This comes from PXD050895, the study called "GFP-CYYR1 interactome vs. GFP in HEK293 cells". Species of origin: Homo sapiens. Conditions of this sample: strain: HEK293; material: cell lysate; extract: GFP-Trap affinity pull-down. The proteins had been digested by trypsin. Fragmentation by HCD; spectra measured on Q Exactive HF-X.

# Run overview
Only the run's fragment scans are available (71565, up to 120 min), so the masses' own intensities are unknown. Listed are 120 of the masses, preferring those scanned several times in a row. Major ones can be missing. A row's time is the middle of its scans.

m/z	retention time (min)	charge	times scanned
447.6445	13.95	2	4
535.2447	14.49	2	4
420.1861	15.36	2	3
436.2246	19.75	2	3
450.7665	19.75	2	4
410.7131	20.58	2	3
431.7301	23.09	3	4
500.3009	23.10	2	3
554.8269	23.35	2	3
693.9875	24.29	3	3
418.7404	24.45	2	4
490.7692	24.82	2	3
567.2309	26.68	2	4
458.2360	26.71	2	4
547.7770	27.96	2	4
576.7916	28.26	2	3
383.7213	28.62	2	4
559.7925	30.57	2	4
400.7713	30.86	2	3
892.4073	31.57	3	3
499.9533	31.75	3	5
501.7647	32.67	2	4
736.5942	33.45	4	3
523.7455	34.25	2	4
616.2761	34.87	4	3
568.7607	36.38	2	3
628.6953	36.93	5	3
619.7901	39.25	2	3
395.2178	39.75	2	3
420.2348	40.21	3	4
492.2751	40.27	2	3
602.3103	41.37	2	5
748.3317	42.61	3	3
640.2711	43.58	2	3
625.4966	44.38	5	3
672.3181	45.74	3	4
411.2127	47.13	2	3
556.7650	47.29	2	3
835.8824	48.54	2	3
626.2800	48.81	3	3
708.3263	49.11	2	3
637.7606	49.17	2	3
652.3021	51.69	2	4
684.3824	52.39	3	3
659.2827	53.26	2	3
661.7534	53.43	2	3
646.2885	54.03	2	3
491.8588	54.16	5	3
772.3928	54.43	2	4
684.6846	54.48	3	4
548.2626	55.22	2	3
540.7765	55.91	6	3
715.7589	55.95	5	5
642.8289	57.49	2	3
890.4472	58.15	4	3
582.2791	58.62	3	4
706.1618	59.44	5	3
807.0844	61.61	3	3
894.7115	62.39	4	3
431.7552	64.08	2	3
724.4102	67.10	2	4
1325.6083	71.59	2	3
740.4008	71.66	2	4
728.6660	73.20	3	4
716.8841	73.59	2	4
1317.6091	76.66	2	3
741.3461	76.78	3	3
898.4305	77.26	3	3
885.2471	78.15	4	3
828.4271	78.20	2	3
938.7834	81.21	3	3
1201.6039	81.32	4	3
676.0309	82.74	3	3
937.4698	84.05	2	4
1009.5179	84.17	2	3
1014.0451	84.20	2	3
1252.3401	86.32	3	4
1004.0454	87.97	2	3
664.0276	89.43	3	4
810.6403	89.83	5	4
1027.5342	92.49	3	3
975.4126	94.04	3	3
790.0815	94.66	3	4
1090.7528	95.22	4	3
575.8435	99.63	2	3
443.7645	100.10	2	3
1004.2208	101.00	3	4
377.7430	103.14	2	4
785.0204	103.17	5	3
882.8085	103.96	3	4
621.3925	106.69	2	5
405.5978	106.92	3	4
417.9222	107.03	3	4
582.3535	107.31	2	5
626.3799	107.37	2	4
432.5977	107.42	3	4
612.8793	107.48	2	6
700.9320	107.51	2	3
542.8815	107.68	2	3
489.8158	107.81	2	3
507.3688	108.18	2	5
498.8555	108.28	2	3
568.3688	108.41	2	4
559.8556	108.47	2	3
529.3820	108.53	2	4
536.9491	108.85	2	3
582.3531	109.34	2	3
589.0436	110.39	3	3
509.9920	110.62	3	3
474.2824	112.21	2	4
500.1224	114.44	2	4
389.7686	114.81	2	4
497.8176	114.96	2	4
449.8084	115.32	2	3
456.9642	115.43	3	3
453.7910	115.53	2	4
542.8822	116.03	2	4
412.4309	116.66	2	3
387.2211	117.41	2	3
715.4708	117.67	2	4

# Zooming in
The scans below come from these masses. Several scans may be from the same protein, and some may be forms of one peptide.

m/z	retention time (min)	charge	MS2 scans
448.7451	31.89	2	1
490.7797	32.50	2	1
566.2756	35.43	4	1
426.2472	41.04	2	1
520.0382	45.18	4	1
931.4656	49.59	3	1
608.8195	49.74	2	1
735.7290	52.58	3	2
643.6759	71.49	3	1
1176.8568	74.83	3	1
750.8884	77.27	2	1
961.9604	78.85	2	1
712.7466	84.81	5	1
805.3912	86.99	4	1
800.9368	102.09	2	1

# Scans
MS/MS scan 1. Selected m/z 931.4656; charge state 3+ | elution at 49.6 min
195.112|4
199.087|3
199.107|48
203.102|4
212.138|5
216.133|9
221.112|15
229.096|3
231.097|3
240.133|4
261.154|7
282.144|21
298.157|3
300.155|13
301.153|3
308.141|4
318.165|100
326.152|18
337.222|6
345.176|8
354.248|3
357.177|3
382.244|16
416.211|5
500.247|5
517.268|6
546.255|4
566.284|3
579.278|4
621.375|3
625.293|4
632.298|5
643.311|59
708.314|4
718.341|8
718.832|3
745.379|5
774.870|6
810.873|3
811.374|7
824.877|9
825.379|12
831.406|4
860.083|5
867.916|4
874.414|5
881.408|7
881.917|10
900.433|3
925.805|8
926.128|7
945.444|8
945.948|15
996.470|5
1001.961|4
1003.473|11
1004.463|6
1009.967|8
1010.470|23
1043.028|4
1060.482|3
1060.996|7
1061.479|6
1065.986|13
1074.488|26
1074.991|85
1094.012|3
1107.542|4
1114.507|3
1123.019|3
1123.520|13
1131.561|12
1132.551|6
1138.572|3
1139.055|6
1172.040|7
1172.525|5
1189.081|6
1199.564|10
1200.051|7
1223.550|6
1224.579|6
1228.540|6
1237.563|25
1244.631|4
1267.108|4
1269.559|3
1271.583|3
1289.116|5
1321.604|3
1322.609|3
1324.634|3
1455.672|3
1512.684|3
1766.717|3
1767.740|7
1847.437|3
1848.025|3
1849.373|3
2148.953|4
Best hit: not identified
A peptide near this m/z would explain some peaks: KGPVPAATNGCTGDANGHLQEEPPMPTT/3 at m/z 930.76, with 221.112 (y(2)), 318.165 (y(3)), 382.244 (b(4)), 546.255 (y(5)), 621.375 (b(7)), 643.311 (y(6))

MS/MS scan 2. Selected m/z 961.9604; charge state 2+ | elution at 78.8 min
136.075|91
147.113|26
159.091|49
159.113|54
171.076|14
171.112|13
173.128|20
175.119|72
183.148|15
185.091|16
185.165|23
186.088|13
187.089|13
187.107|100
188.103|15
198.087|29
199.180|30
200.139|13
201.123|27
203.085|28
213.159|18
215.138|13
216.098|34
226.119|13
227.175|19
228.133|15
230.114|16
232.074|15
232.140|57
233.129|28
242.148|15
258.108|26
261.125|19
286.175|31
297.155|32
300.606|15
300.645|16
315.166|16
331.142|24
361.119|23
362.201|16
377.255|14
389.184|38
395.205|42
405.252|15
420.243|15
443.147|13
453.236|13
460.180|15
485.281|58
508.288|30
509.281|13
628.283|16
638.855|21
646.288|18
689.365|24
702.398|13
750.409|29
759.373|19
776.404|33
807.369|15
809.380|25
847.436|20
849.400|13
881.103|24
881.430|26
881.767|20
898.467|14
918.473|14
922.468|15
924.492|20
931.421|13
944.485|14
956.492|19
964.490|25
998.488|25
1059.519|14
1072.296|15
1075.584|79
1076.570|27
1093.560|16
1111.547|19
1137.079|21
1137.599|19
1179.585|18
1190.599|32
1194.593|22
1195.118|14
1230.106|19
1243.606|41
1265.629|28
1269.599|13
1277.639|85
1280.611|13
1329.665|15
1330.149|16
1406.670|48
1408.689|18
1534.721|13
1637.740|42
Best hit: SVVCQESDLPDELLYGR
Estimated confidence: 99%
Peak labels: 136.075 (imm(Y)), 159.113 (a(2)), 175.119 (y(1)), 187.107 (b(2)), 232.140 (y(2)), 286.175 (b(3)), 331.142 (int(VCQ)), 361.119 (int(CQE)), 389.184 (b(4)), 395.205 (y(3)), 508.288 (y(4)), 628.283 (b(6)-H2O), 646.288 (b(6)), 750.409 (y(6)), 759.373 (y(13)-NH3 2+), 847.436 (y(7)-H2O), 944.485 (y(8)-H2O), 1075.584 (y(9)), 1190.599 (y(10)), 1277.639 (y(11)), 1406.670 (y(12)), 1534.721 (y(13)), 1637.740 (y(14))

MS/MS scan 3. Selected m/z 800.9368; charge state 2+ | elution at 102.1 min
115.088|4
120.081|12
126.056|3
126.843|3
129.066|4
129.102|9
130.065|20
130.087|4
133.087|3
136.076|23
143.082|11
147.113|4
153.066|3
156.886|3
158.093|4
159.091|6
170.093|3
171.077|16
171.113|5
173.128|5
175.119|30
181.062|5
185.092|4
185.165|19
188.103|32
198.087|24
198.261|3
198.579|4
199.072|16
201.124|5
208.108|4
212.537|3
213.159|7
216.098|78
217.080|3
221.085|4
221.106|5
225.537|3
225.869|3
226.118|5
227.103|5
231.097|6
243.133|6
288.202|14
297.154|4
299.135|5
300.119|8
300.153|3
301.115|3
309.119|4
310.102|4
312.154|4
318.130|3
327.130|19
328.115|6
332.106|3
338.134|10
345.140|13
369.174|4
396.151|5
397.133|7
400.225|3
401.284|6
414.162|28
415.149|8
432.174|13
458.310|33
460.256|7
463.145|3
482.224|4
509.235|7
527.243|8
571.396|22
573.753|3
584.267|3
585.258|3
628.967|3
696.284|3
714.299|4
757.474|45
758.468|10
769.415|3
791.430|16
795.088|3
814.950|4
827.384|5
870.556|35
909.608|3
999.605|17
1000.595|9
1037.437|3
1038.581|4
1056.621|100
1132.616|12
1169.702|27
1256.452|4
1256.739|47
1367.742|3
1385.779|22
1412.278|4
Best hit: NTESLGELWLGLLR
Estimated confidence: 99%
Peak labels: 158.093 (y(1)-NH3), 159.091 (imm(W)), 171.113 (int(LG)), 173.128 (int(SL-CO)), 175.119 (y(1)), 188.103 (a(2)), 198.087 (b(2)-H2O), 199.072 (b(2)-NH3), 201.124 (int(SL)), 216.098 (b(2)), 217.080 (int(ES)), 231.097 (int(TE)), 243.133 (int(EL)), 288.202 (y(2)), 300.119 (int(TES-H2O)), 300.153 (int(LGE)), 318.130 (int(TES)), 327.130 (b(3)-H2O), 328.115 (b(3)-NH3), 345.140 (b(3)), 401.284 (y(3)), 414.162 (b(4)-H2O), 415.149 (b(4)-NH3), 432.174 (b(4)), 458.310 (y(4)), 527.243 (b(5)-H2O), 571.396 (y(5)), 584.267 (b(6)-H2O), 585.258 (b(6)-NH3), 714.299 (b(7)-NH3), 757.474 (y(6)), 827.384 (b(8)-NH3), 870.556 (y(7)), 999.605 (y(8)), 1056.621 (y(9)), 1169.702 (y(10)), 1256.739 (y(11)), 1385.779 (y(12))

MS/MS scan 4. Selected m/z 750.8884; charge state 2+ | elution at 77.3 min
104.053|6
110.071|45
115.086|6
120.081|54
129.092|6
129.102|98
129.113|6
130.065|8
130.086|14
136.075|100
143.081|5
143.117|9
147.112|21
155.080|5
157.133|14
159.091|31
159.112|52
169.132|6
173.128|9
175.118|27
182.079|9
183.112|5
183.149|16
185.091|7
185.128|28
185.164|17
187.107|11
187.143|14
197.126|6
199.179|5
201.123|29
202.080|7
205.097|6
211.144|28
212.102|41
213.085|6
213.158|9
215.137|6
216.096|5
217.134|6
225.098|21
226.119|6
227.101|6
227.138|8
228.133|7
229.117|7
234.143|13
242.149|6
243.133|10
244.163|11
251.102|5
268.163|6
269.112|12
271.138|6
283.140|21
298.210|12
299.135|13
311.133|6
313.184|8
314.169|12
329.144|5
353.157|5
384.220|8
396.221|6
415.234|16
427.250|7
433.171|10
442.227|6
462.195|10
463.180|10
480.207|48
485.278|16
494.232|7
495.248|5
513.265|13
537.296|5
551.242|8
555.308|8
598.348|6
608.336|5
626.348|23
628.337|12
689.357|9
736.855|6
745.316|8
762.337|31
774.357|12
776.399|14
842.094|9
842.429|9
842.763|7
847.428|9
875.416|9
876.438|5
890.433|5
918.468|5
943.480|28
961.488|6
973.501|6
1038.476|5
Best hit: ALLEAGALPNAPNSY
Estimated confidence: 99%
Peak labels: 136.075 (imm(Y)), 157.133 (a(2)), 182.079 (y(1)), 185.128 (b(2)), 242.149 (int(GAL)), 251.102 (y(2)-H2O), 269.112 (y(2)), 283.140 (int(PNA)), 298.210 (b(3)), 299.135 (int(PNS)), 313.184 (int(AGAL)), 314.169 (int(LEA)), 329.144 (int(EAGA)), 396.221 (int(ALPN)), 427.250 (b(4)), 462.195 (y(4)-H2O), 463.180 (y(4)-NH3), 480.207 (y(4)), 494.232 (int(PNAPN)), 537.296 (b(6)-H2O), 551.242 (y(5)), 555.308 (b(6)), 598.348 (a(7)), 608.336 (b(7)-H2O), 626.348 (b(7)), 745.316 (y(7)-NH3), 762.337 (y(7)), 875.416 (y(8))

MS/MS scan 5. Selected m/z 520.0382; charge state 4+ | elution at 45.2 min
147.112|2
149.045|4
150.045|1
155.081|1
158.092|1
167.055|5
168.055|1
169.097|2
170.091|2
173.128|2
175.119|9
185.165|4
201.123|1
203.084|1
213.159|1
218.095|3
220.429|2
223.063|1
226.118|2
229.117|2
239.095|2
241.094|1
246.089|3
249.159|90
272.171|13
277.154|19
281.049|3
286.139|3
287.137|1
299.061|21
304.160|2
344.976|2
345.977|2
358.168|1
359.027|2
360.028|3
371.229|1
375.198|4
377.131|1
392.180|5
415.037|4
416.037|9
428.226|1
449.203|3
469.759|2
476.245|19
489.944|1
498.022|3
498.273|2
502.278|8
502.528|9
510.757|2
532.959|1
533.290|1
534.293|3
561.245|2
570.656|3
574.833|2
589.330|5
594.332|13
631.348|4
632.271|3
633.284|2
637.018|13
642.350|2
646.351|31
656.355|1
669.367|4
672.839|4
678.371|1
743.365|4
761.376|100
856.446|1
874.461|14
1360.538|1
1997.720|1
Best hit: APQALERYPLAAAAERPPR
Estimated confidence: 90%
Peak labels: 158.092 (y(1)-NH3), 169.097 (b(2)), 175.119 (y(1)), 272.171 (y(2)), 375.198 (b(7)-NH3 2+), 469.759 (y(9) 2+), 489.944 (y(13) 3+), 502.278 (y(18) 4+), 502.528 (y(18) 4+ isotope), 532.959 (y(14) 3+), 533.290 (y(14) 3+ isotope), 570.656 (y(15) 3+), 574.833 (y(11) 2+), 594.332 (y(16) 3+), 637.018 (y(17) 3+), 656.355 (y(12) 2+), 669.367 (y(18) 3+)
Probable co-eluting peptide: YLDGLTAER/2 at m/z 519.27, with 277.154 (b(2)), 304.160 (y(2)), 392.180 (b(3)), 449.203 (b(4)), 476.245 (y(4)), 589.330 (y(5)), 646.351 (y(6)), 761.376 (y(7)), 874.461 (y(8))

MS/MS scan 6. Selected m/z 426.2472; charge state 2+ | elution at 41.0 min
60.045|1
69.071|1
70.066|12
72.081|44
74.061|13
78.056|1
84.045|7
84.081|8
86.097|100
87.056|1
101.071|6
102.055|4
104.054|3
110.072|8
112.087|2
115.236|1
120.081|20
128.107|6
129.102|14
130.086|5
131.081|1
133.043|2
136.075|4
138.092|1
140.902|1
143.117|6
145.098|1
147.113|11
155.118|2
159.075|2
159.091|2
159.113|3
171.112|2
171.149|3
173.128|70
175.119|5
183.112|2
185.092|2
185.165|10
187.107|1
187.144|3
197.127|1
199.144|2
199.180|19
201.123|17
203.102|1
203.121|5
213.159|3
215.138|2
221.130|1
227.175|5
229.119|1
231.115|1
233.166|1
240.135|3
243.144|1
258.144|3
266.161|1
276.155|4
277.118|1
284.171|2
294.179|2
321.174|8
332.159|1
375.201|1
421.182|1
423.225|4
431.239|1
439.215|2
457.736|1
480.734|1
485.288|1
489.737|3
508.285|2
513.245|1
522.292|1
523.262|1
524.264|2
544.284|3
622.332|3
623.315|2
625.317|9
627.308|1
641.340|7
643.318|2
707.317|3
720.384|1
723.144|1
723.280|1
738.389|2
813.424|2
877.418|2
Best hit: LLTTFEK
Estimated confidence: 99%
Peak labels: 74.061 (imm(T)), 84.045 (imm(E-H2O)), 84.081 (imm(K-NH3)), 86.097 (imm(L/I)), 102.055 (imm(E)), 120.081 (imm(F)), 129.102 (y(1)-H2O), 130.086 (y(1)-NH3), 147.113 (y(1)), 199.180 (a(2)), 227.175 (b(2)), 258.144 (y(2)-H2O), 276.155 (y(2)), 423.225 (y(3)), 524.264 (y(4)), 625.317 (y(5)), 720.384 (y(6)-H2O), 738.389 (y(6))

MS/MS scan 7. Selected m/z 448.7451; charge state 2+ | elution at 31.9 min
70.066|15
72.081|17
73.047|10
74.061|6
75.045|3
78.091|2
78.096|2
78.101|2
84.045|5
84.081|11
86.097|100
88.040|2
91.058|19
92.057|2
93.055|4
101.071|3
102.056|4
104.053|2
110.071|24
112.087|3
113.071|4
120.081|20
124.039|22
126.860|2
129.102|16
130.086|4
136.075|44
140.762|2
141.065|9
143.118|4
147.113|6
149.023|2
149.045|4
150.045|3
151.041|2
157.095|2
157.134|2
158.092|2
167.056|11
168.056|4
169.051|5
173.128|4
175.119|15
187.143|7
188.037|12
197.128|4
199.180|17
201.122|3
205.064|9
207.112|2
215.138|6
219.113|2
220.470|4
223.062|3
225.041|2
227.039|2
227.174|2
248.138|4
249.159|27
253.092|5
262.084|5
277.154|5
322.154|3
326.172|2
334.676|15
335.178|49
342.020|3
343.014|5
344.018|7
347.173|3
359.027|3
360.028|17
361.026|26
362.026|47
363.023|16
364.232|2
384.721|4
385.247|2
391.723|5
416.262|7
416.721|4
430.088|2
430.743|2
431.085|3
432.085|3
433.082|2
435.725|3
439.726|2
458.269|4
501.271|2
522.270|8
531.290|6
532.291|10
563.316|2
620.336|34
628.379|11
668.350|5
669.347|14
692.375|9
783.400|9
Best hit: LYGSSLTR
Estimated confidence: 95%
Peak labels: 74.061 (imm(T)), 86.097 (imm(L/I)), 112.087 (imm(R-NH3)), 136.075 (imm(Y)), 158.092 (y(1)-NH3), 175.119 (y(1)), 249.159 (a(2)), 277.154 (b(2)), 458.269 (y(4)-H2O), 563.316 (y(5)), 620.336 (y(6)), 783.400 (y(7))

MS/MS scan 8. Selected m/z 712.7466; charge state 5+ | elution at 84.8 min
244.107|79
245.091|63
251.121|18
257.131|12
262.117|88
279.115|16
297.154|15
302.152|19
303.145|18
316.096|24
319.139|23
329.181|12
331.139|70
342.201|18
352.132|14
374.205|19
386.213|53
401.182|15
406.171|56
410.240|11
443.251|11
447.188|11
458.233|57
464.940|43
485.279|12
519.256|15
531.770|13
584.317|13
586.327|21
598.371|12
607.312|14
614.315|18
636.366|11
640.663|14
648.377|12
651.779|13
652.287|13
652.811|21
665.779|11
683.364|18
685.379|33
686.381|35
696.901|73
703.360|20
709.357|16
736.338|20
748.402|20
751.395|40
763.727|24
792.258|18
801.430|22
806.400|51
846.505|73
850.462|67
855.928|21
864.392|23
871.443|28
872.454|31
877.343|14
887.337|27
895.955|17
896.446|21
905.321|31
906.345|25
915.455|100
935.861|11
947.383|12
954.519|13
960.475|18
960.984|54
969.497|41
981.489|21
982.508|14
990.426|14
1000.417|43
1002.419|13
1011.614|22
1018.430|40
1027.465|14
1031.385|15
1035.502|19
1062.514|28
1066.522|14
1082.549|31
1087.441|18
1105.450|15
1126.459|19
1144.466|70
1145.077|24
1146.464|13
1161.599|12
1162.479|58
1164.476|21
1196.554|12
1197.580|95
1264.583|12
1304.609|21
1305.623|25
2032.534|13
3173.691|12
Best hit: unassigned

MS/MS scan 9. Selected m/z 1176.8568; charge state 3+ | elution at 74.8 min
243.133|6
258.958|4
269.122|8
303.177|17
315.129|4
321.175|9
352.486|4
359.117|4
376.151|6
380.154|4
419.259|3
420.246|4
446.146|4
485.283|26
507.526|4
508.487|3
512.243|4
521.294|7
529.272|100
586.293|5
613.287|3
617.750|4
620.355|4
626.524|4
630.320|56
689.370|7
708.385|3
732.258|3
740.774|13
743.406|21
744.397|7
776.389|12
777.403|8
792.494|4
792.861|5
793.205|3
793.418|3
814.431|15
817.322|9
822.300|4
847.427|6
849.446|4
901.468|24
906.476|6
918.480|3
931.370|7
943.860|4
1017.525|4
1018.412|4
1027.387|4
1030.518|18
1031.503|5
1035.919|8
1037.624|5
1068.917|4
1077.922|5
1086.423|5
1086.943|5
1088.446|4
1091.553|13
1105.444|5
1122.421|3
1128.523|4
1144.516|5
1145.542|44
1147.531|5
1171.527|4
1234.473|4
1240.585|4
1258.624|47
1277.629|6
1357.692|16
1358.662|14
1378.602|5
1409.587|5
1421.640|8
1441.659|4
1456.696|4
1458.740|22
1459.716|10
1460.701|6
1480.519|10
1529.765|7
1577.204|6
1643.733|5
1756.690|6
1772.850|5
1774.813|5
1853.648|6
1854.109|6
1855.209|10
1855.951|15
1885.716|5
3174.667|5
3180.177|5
Best hit: NDESNKENSSEMDYLENATVIDESALTPEQR
Estimated confidence: 99%
Peak labels: 243.133 (int(LE)), 303.177 (y(2)), 315.129 (int(ENA)), 359.117 (b(3)), 446.146 (b(4)), 512.243 (y(4)-NH3), 529.272 (y(4)), 613.287 (y(5)-NH3), 617.750 (b(11) 2+), 630.320 (y(5)), 732.258 (b(13)-NH3 2+), 740.774 (b(13) 2+), 743.406 (y(6)), 814.431 (y(7)), 817.322 (b(7)), 822.300 (b(14) 2+), 901.468 (y(8)), 931.370 (b(8)), 1018.412 (b(9)), 1027.387 (b(18)-NH3 2+), 1030.518 (y(9)), 1035.919 (b(18) 2+), 1077.922 (b(19)-NH3 2+), 1086.423 (b(19) 2+), 1105.444 (b(10)), 1128.523 (y(10)-NH3), 1145.542 (y(10)), 1234.473 (b(11)), 1258.624 (y(11)), 1357.692 (y(12)), 1458.740 (y(13)), 1529.765 (y(14)), 1577.204 (y(28)-NH3 2+), 1756.690 (b(15)), 1772.850 (y(16)), 1885.716 (b(16))

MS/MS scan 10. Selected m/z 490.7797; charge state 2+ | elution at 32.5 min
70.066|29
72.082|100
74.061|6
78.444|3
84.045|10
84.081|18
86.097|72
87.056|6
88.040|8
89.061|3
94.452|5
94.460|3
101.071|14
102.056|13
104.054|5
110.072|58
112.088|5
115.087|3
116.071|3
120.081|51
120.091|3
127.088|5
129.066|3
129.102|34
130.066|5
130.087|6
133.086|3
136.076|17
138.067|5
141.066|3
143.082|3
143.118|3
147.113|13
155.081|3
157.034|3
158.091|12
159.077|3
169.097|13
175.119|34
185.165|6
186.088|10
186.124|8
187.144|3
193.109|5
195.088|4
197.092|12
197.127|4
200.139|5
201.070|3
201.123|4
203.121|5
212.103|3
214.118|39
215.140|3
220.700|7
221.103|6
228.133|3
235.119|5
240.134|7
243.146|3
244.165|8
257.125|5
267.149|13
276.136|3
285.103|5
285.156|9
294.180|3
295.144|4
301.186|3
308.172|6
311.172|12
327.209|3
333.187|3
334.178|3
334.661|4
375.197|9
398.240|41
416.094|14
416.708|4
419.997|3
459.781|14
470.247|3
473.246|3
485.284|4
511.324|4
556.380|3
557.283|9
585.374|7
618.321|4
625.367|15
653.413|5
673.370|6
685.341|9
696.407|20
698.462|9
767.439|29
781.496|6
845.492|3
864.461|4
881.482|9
Best hit: VNAANLPGPK
Estimated confidence: 99%
Peak labels: 70.066 (imm(P)), 72.082 (imm(V)), 84.081 (imm(K-NH3)), 86.097 (imm(L/I)), 87.056 (imm(N)), 115.087 (int(AA-CO)), 127.088 (int(PG-CO)), 129.102 (y(1)-H2O), 130.087 (y(1)-NH3), 143.082 (int(AA)), 147.113 (y(1)), 155.081 (int(PG)), 158.091 (int(NA-CO)), 186.088 (int(NA)), 186.124 (a(2)), 197.092 (b(2)-NH3), 200.139 (int(NL-CO)), 214.118 (b(2)), 228.133 (int(NL)), 244.165 (y(2)), 257.125 (int(NAA)), 267.149 (b(3)-H2O), 285.156 (b(3)), 301.186 (y(3)), 398.240 (y(4)), 511.324 (y(5)), 625.367 (y(6)), 696.407 (y(7)), 767.439 (y(8)), 864.461 (y(9)-NH3), 881.482 (y(9))

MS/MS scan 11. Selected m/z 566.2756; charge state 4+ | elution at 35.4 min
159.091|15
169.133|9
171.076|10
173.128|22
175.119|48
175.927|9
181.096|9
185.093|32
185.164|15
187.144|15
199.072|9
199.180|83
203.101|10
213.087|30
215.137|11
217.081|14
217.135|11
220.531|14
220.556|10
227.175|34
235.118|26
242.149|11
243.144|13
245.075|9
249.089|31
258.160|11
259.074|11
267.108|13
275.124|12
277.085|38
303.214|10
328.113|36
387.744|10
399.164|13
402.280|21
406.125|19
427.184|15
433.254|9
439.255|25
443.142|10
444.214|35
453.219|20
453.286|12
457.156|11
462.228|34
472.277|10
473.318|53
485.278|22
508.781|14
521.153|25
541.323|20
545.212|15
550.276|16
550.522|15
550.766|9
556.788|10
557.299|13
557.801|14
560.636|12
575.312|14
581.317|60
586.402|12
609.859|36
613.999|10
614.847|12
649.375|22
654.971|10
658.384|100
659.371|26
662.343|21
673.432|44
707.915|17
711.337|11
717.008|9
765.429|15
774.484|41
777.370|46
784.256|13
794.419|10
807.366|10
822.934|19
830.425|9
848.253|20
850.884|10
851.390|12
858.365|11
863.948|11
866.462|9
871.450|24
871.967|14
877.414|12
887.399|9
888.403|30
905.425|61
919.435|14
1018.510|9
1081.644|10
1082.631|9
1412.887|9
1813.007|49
Best hit: M(+15.99)EEDPDDVPHGHITSLAVKR
Estimated confidence: 99%
Peak labels: 175.119 (y(1)), 213.087 (b(2)-CH4SO), 249.089 (a(2)), 259.074 (b(2)-H2O), 277.085 (b(2)), 303.214 (y(2)), 328.113 (int(DPD)), 387.744 (y(7) 2+), 402.280 (y(3)), 406.125 (b(3)), 427.184 (int(PDDV)), 439.255 (y(12) 3+), 443.142 (int(DPDD)), 457.156 (b(4)-CH4SO), 472.277 (y(13) 3+), 473.318 (y(4)), 521.153 (b(4)), 541.323 (y(10) 2+), 550.276 (p-CH4SO 4+), 550.522 (p-CH4SO 4+ isotope), 581.317 (y(16) 3+), 586.402 (y(5)), 609.859 (y(11) 2+), 649.375 (y(12)-H2O 2+), 658.384 (y(12) 2+), 673.432 (y(6)), 707.915 (y(13) 2+), 765.429 (y(14) 2+), 774.484 (y(7)), 784.256 (b(7)-CH4SO), 822.934 (y(15) 2+), 848.253 (b(7)), 1081.644 (y(10))

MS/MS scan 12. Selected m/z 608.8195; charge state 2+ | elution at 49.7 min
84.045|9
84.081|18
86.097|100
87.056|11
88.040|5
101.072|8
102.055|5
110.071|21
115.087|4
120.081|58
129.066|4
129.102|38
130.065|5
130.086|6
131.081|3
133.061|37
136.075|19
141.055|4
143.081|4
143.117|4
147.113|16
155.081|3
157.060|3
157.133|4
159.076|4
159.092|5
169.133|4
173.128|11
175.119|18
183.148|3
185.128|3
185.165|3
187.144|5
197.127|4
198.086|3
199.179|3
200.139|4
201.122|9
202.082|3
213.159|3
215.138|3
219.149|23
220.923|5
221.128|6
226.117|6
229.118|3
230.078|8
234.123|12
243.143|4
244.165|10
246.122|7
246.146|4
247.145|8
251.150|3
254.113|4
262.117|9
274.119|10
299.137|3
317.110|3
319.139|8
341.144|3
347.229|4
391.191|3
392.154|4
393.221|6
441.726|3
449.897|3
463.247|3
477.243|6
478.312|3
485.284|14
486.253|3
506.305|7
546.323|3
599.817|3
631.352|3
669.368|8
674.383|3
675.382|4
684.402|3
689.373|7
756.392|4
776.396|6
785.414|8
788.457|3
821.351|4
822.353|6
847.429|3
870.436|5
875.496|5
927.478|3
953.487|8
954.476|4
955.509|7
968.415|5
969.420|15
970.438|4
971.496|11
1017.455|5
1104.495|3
Best hit: AALHLYSNTLN
Estimated confidence: 99%
Peak labels: 86.097 (imm(L/I)), 87.056 (imm(N)), 110.071 (imm(H)), 115.087 (a(2)), 133.061 (y(1)), 136.075 (imm(Y)), 143.081 (b(2)), 229.118 (y(2)-NH3), 246.146 (y(2)), 393.221 (b(4)), 477.243 (b(9)-H2O 2+), 478.312 (a(5)), 486.253 (b(9) 2+), 506.305 (b(5)), 599.817 (p-H2O 2+), 669.368 (b(6)), 756.392 (b(7)), 870.436 (b(8)), 953.487 (b(9)-H2O), 954.476 (b(9)-NH3), 971.496 (b(9))

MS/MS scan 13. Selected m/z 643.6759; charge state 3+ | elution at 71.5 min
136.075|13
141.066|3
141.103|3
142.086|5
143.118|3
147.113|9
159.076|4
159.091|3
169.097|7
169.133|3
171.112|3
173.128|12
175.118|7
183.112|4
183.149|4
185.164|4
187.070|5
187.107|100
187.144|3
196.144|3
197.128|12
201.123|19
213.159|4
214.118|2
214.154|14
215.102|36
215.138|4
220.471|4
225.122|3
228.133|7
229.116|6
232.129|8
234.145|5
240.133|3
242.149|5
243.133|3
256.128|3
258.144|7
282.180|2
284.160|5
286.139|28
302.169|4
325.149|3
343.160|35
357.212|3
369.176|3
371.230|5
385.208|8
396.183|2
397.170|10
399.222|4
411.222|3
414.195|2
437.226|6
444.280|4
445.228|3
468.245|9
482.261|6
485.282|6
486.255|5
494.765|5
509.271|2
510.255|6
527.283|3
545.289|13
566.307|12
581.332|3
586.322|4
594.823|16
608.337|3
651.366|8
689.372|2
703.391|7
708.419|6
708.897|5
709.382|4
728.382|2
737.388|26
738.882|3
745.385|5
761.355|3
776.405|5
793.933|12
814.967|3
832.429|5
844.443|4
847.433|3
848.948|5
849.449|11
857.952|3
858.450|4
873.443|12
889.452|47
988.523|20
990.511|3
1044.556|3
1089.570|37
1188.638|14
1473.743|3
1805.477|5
Best hit: DVQIGDIVTVGECRPLSK
Estimated confidence: 99%
Peak labels: 143.118 (int(IG-CO)), 147.113 (y(1)), 159.076 (int(GE-CO)), 171.112 (int(IG)), 173.128 (int(VT-CO)), 183.112 (int(VT-H2O)), 185.164 (int(IV-CO)), 187.070 (int(GE)), 187.107 (a(2)), 201.123 (int(VT)), 213.159 (int(IV)), 214.154 (int(QI-CO)), 215.102 (b(2)), 228.133 (int(VQ)), 229.116 (int(DI)), 234.145 (y(2)), 240.133 (int(TVG-H2O)), 242.149 (int(QI)), 258.144 (int(TVG)), 286.139 (int(IGD)), 325.149 (b(3)-H2O), 343.160 (b(3)), 357.212 (int(VTVG)), 385.208 (int(GDIV)), 399.222 (int(IGDI)), 414.195 (int(QIGD)), 444.280 (y(4)), 445.228 (y(8) 2+), 486.255 (y(9)-NH3 2+), 494.765 (y(9) 2+), 545.289 (y(10) 2+), 594.823 (y(11) 2+), 651.366 (y(12) 2+), 703.391 (y(6)), 728.382 (y(14)-H2O 2+), 737.388 (y(14) 2+), 793.933 (y(15) 2+), 832.429 (y(7)), 848.948 (y(16)-H2O 2+), 849.449 (y(16)-NH3 2+), 857.952 (y(16) 2+), 858.450 (y(16) 2+ isotope), 889.452 (y(8)), 988.523 (y(9)), 1089.570 (y(10)), 1188.638 (y(11))

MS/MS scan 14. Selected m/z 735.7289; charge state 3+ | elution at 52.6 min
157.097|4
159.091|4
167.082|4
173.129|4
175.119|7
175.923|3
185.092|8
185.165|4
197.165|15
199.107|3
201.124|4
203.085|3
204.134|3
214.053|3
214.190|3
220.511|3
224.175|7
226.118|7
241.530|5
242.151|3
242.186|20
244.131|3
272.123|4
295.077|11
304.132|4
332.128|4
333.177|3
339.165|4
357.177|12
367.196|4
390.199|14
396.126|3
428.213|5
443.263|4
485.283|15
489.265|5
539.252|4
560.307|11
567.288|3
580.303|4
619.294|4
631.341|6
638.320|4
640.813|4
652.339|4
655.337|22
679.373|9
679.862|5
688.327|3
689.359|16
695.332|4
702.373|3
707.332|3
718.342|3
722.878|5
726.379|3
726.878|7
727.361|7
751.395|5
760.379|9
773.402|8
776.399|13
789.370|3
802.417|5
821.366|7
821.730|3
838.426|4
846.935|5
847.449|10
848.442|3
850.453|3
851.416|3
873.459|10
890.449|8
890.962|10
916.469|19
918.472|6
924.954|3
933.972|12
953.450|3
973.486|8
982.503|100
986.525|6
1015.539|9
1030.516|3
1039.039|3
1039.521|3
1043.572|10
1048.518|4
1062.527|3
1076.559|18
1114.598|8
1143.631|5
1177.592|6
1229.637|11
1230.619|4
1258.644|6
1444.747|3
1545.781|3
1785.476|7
Best hit: KIPSSFTSVDKVNIEAVGGEK
Estimated confidence: 99%
Peak labels: 157.097 (int(VG)), 167.082 (int(PS-H2O)), 185.092 (int(PS)), 214.190 (a(2)), 224.175 (b(2)-H2O), 242.186 (b(2)), 272.123 (int(PSS)), 333.177 (y(3)), 339.165 (int(NIE-H2O)), 357.177 (int(NIE)), 390.199 (y(4)), 428.213 (int(NIEA)), 489.265 (y(5)), 560.307 (y(6)), 655.337 (y(19) 3+), 679.373 (y(13) 2+), 689.359 (y(7)), 702.373 (b(13) 2+), 722.878 (y(14) 2+), 773.402 (y(15) 2+), 802.417 (y(8)), 838.426 (y(16)-NH3 2+), 846.935 (y(16) 2+), 848.442 (b(8)), 850.453 (b(16)-NH3 2+), 890.449 (y(17) 2+), 916.469 (y(9)), 924.954 (y(18)-H2O 2+), 933.972 (y(18) 2+), 973.486 (y(19)-H2O 2+), 982.503 (y(19) 2+), 1015.539 (y(10)), 1030.516 (y(20)-NH3 2+), 1039.039 (y(20) 2+), 1062.527 (b(10)), 1143.631 (y(11)), 1258.644 (y(12)), 1444.747 (y(14)), 1545.781 (y(15))

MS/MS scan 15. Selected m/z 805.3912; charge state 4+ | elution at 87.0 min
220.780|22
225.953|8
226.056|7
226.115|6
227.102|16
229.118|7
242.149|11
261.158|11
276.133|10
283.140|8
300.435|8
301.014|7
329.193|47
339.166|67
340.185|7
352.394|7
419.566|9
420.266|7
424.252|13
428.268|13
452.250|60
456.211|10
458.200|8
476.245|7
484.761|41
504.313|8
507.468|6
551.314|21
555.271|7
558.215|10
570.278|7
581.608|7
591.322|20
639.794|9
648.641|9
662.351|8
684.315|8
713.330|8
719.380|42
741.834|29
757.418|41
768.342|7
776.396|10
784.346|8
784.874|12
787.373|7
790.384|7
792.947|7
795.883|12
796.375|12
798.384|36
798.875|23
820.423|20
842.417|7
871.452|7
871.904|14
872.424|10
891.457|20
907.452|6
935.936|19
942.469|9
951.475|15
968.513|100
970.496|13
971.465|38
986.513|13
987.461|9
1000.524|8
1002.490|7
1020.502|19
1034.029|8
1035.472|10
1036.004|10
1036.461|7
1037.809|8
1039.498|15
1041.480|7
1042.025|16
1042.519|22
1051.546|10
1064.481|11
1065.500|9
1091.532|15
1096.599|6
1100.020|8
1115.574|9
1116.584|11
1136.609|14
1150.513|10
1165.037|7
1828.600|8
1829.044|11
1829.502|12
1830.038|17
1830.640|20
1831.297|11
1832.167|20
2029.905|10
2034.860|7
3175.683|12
Best hit: HGLRQDAQQEDFGIFQAWAEATGAYVPGR
Estimated confidence: 99%
Peak labels: 329.193 (y(3)), 428.268 (y(4)), 458.200 (int(AWAE)), 581.608 (b(15) 3+), 591.322 (y(5)), 639.794 (b(11) 2+), 662.351 (y(6)), 713.330 (b(12) 2+), 719.380 (y(7)), 741.834 (b(13) 2+), 798.384 (b(14) 2+), 820.423 (y(8)), 871.904 (b(15) 2+), 891.457 (y(9)), 935.936 (b(16) 2+), 971.465 (b(17) 2+), 1002.490 (y(10)-H2O), 1020.502 (y(10)), 1064.481 (b(18) 2+), 1091.532 (y(11)), 1100.020 (b(19) 2+)
Probable co-eluting peptide: APSAEVEMTAYVILAHVTAQPAPNPEDLKR/4 at m/z 805.42, with 555.271 (b(6)), 684.315 (b(7)), 757.418 (y(6)), 871.452 (y(7)), 968.513 (y(8))

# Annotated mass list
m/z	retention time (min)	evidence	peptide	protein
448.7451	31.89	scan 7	LYGSSLTR	TUT4
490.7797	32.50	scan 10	VNAANLPGPK	TUT4
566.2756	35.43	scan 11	M(+15.99)EEDPDDVPHGHITSLAVKR	NAA10
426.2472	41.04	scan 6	LLTTFEK	TUT4
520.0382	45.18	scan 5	APQALERYPLAAAAERPPR	IRF2BP2
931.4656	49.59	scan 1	not assigned	-
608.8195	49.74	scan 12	AALHLYSNTLN	NAA10
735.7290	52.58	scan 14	KIPSSFTSVDKVNIEAVGGEK	TUT4
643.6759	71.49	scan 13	DVQIGDIVTVGECRPLSK	RPS11
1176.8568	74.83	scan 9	NDESNKENSSEMDYLENATVIDESALTPEQR	TUT4
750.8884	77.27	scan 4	ALLEAGALPNAPNSY	CDKN2A
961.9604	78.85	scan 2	SVVCQESDLPDELLYGR	LANCL2
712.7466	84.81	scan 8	not assigned	-
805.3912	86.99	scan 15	HGLRQDAQQEDFGIFQAWAEATGAYVPGR	IRF3
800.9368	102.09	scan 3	NTESLGELWLGLLR	TUT4

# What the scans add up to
- Scans 3, 6, 7, 9, 10 and 14: 6 peptides of Terminal uridylyltransferase 4 (TUT4, Q5TAX3). These scans cover residues 75-84, 183-203, 244-274, 398-405, 1181-1194 and 1214-1220 of its 1644 residues.
- Scans 11 and 12: 2 peptides of N-alpha-acetyltransferase 10 (NAA10, P41227). These scans cover residues 60-79 and 117-127 of its 235 residues.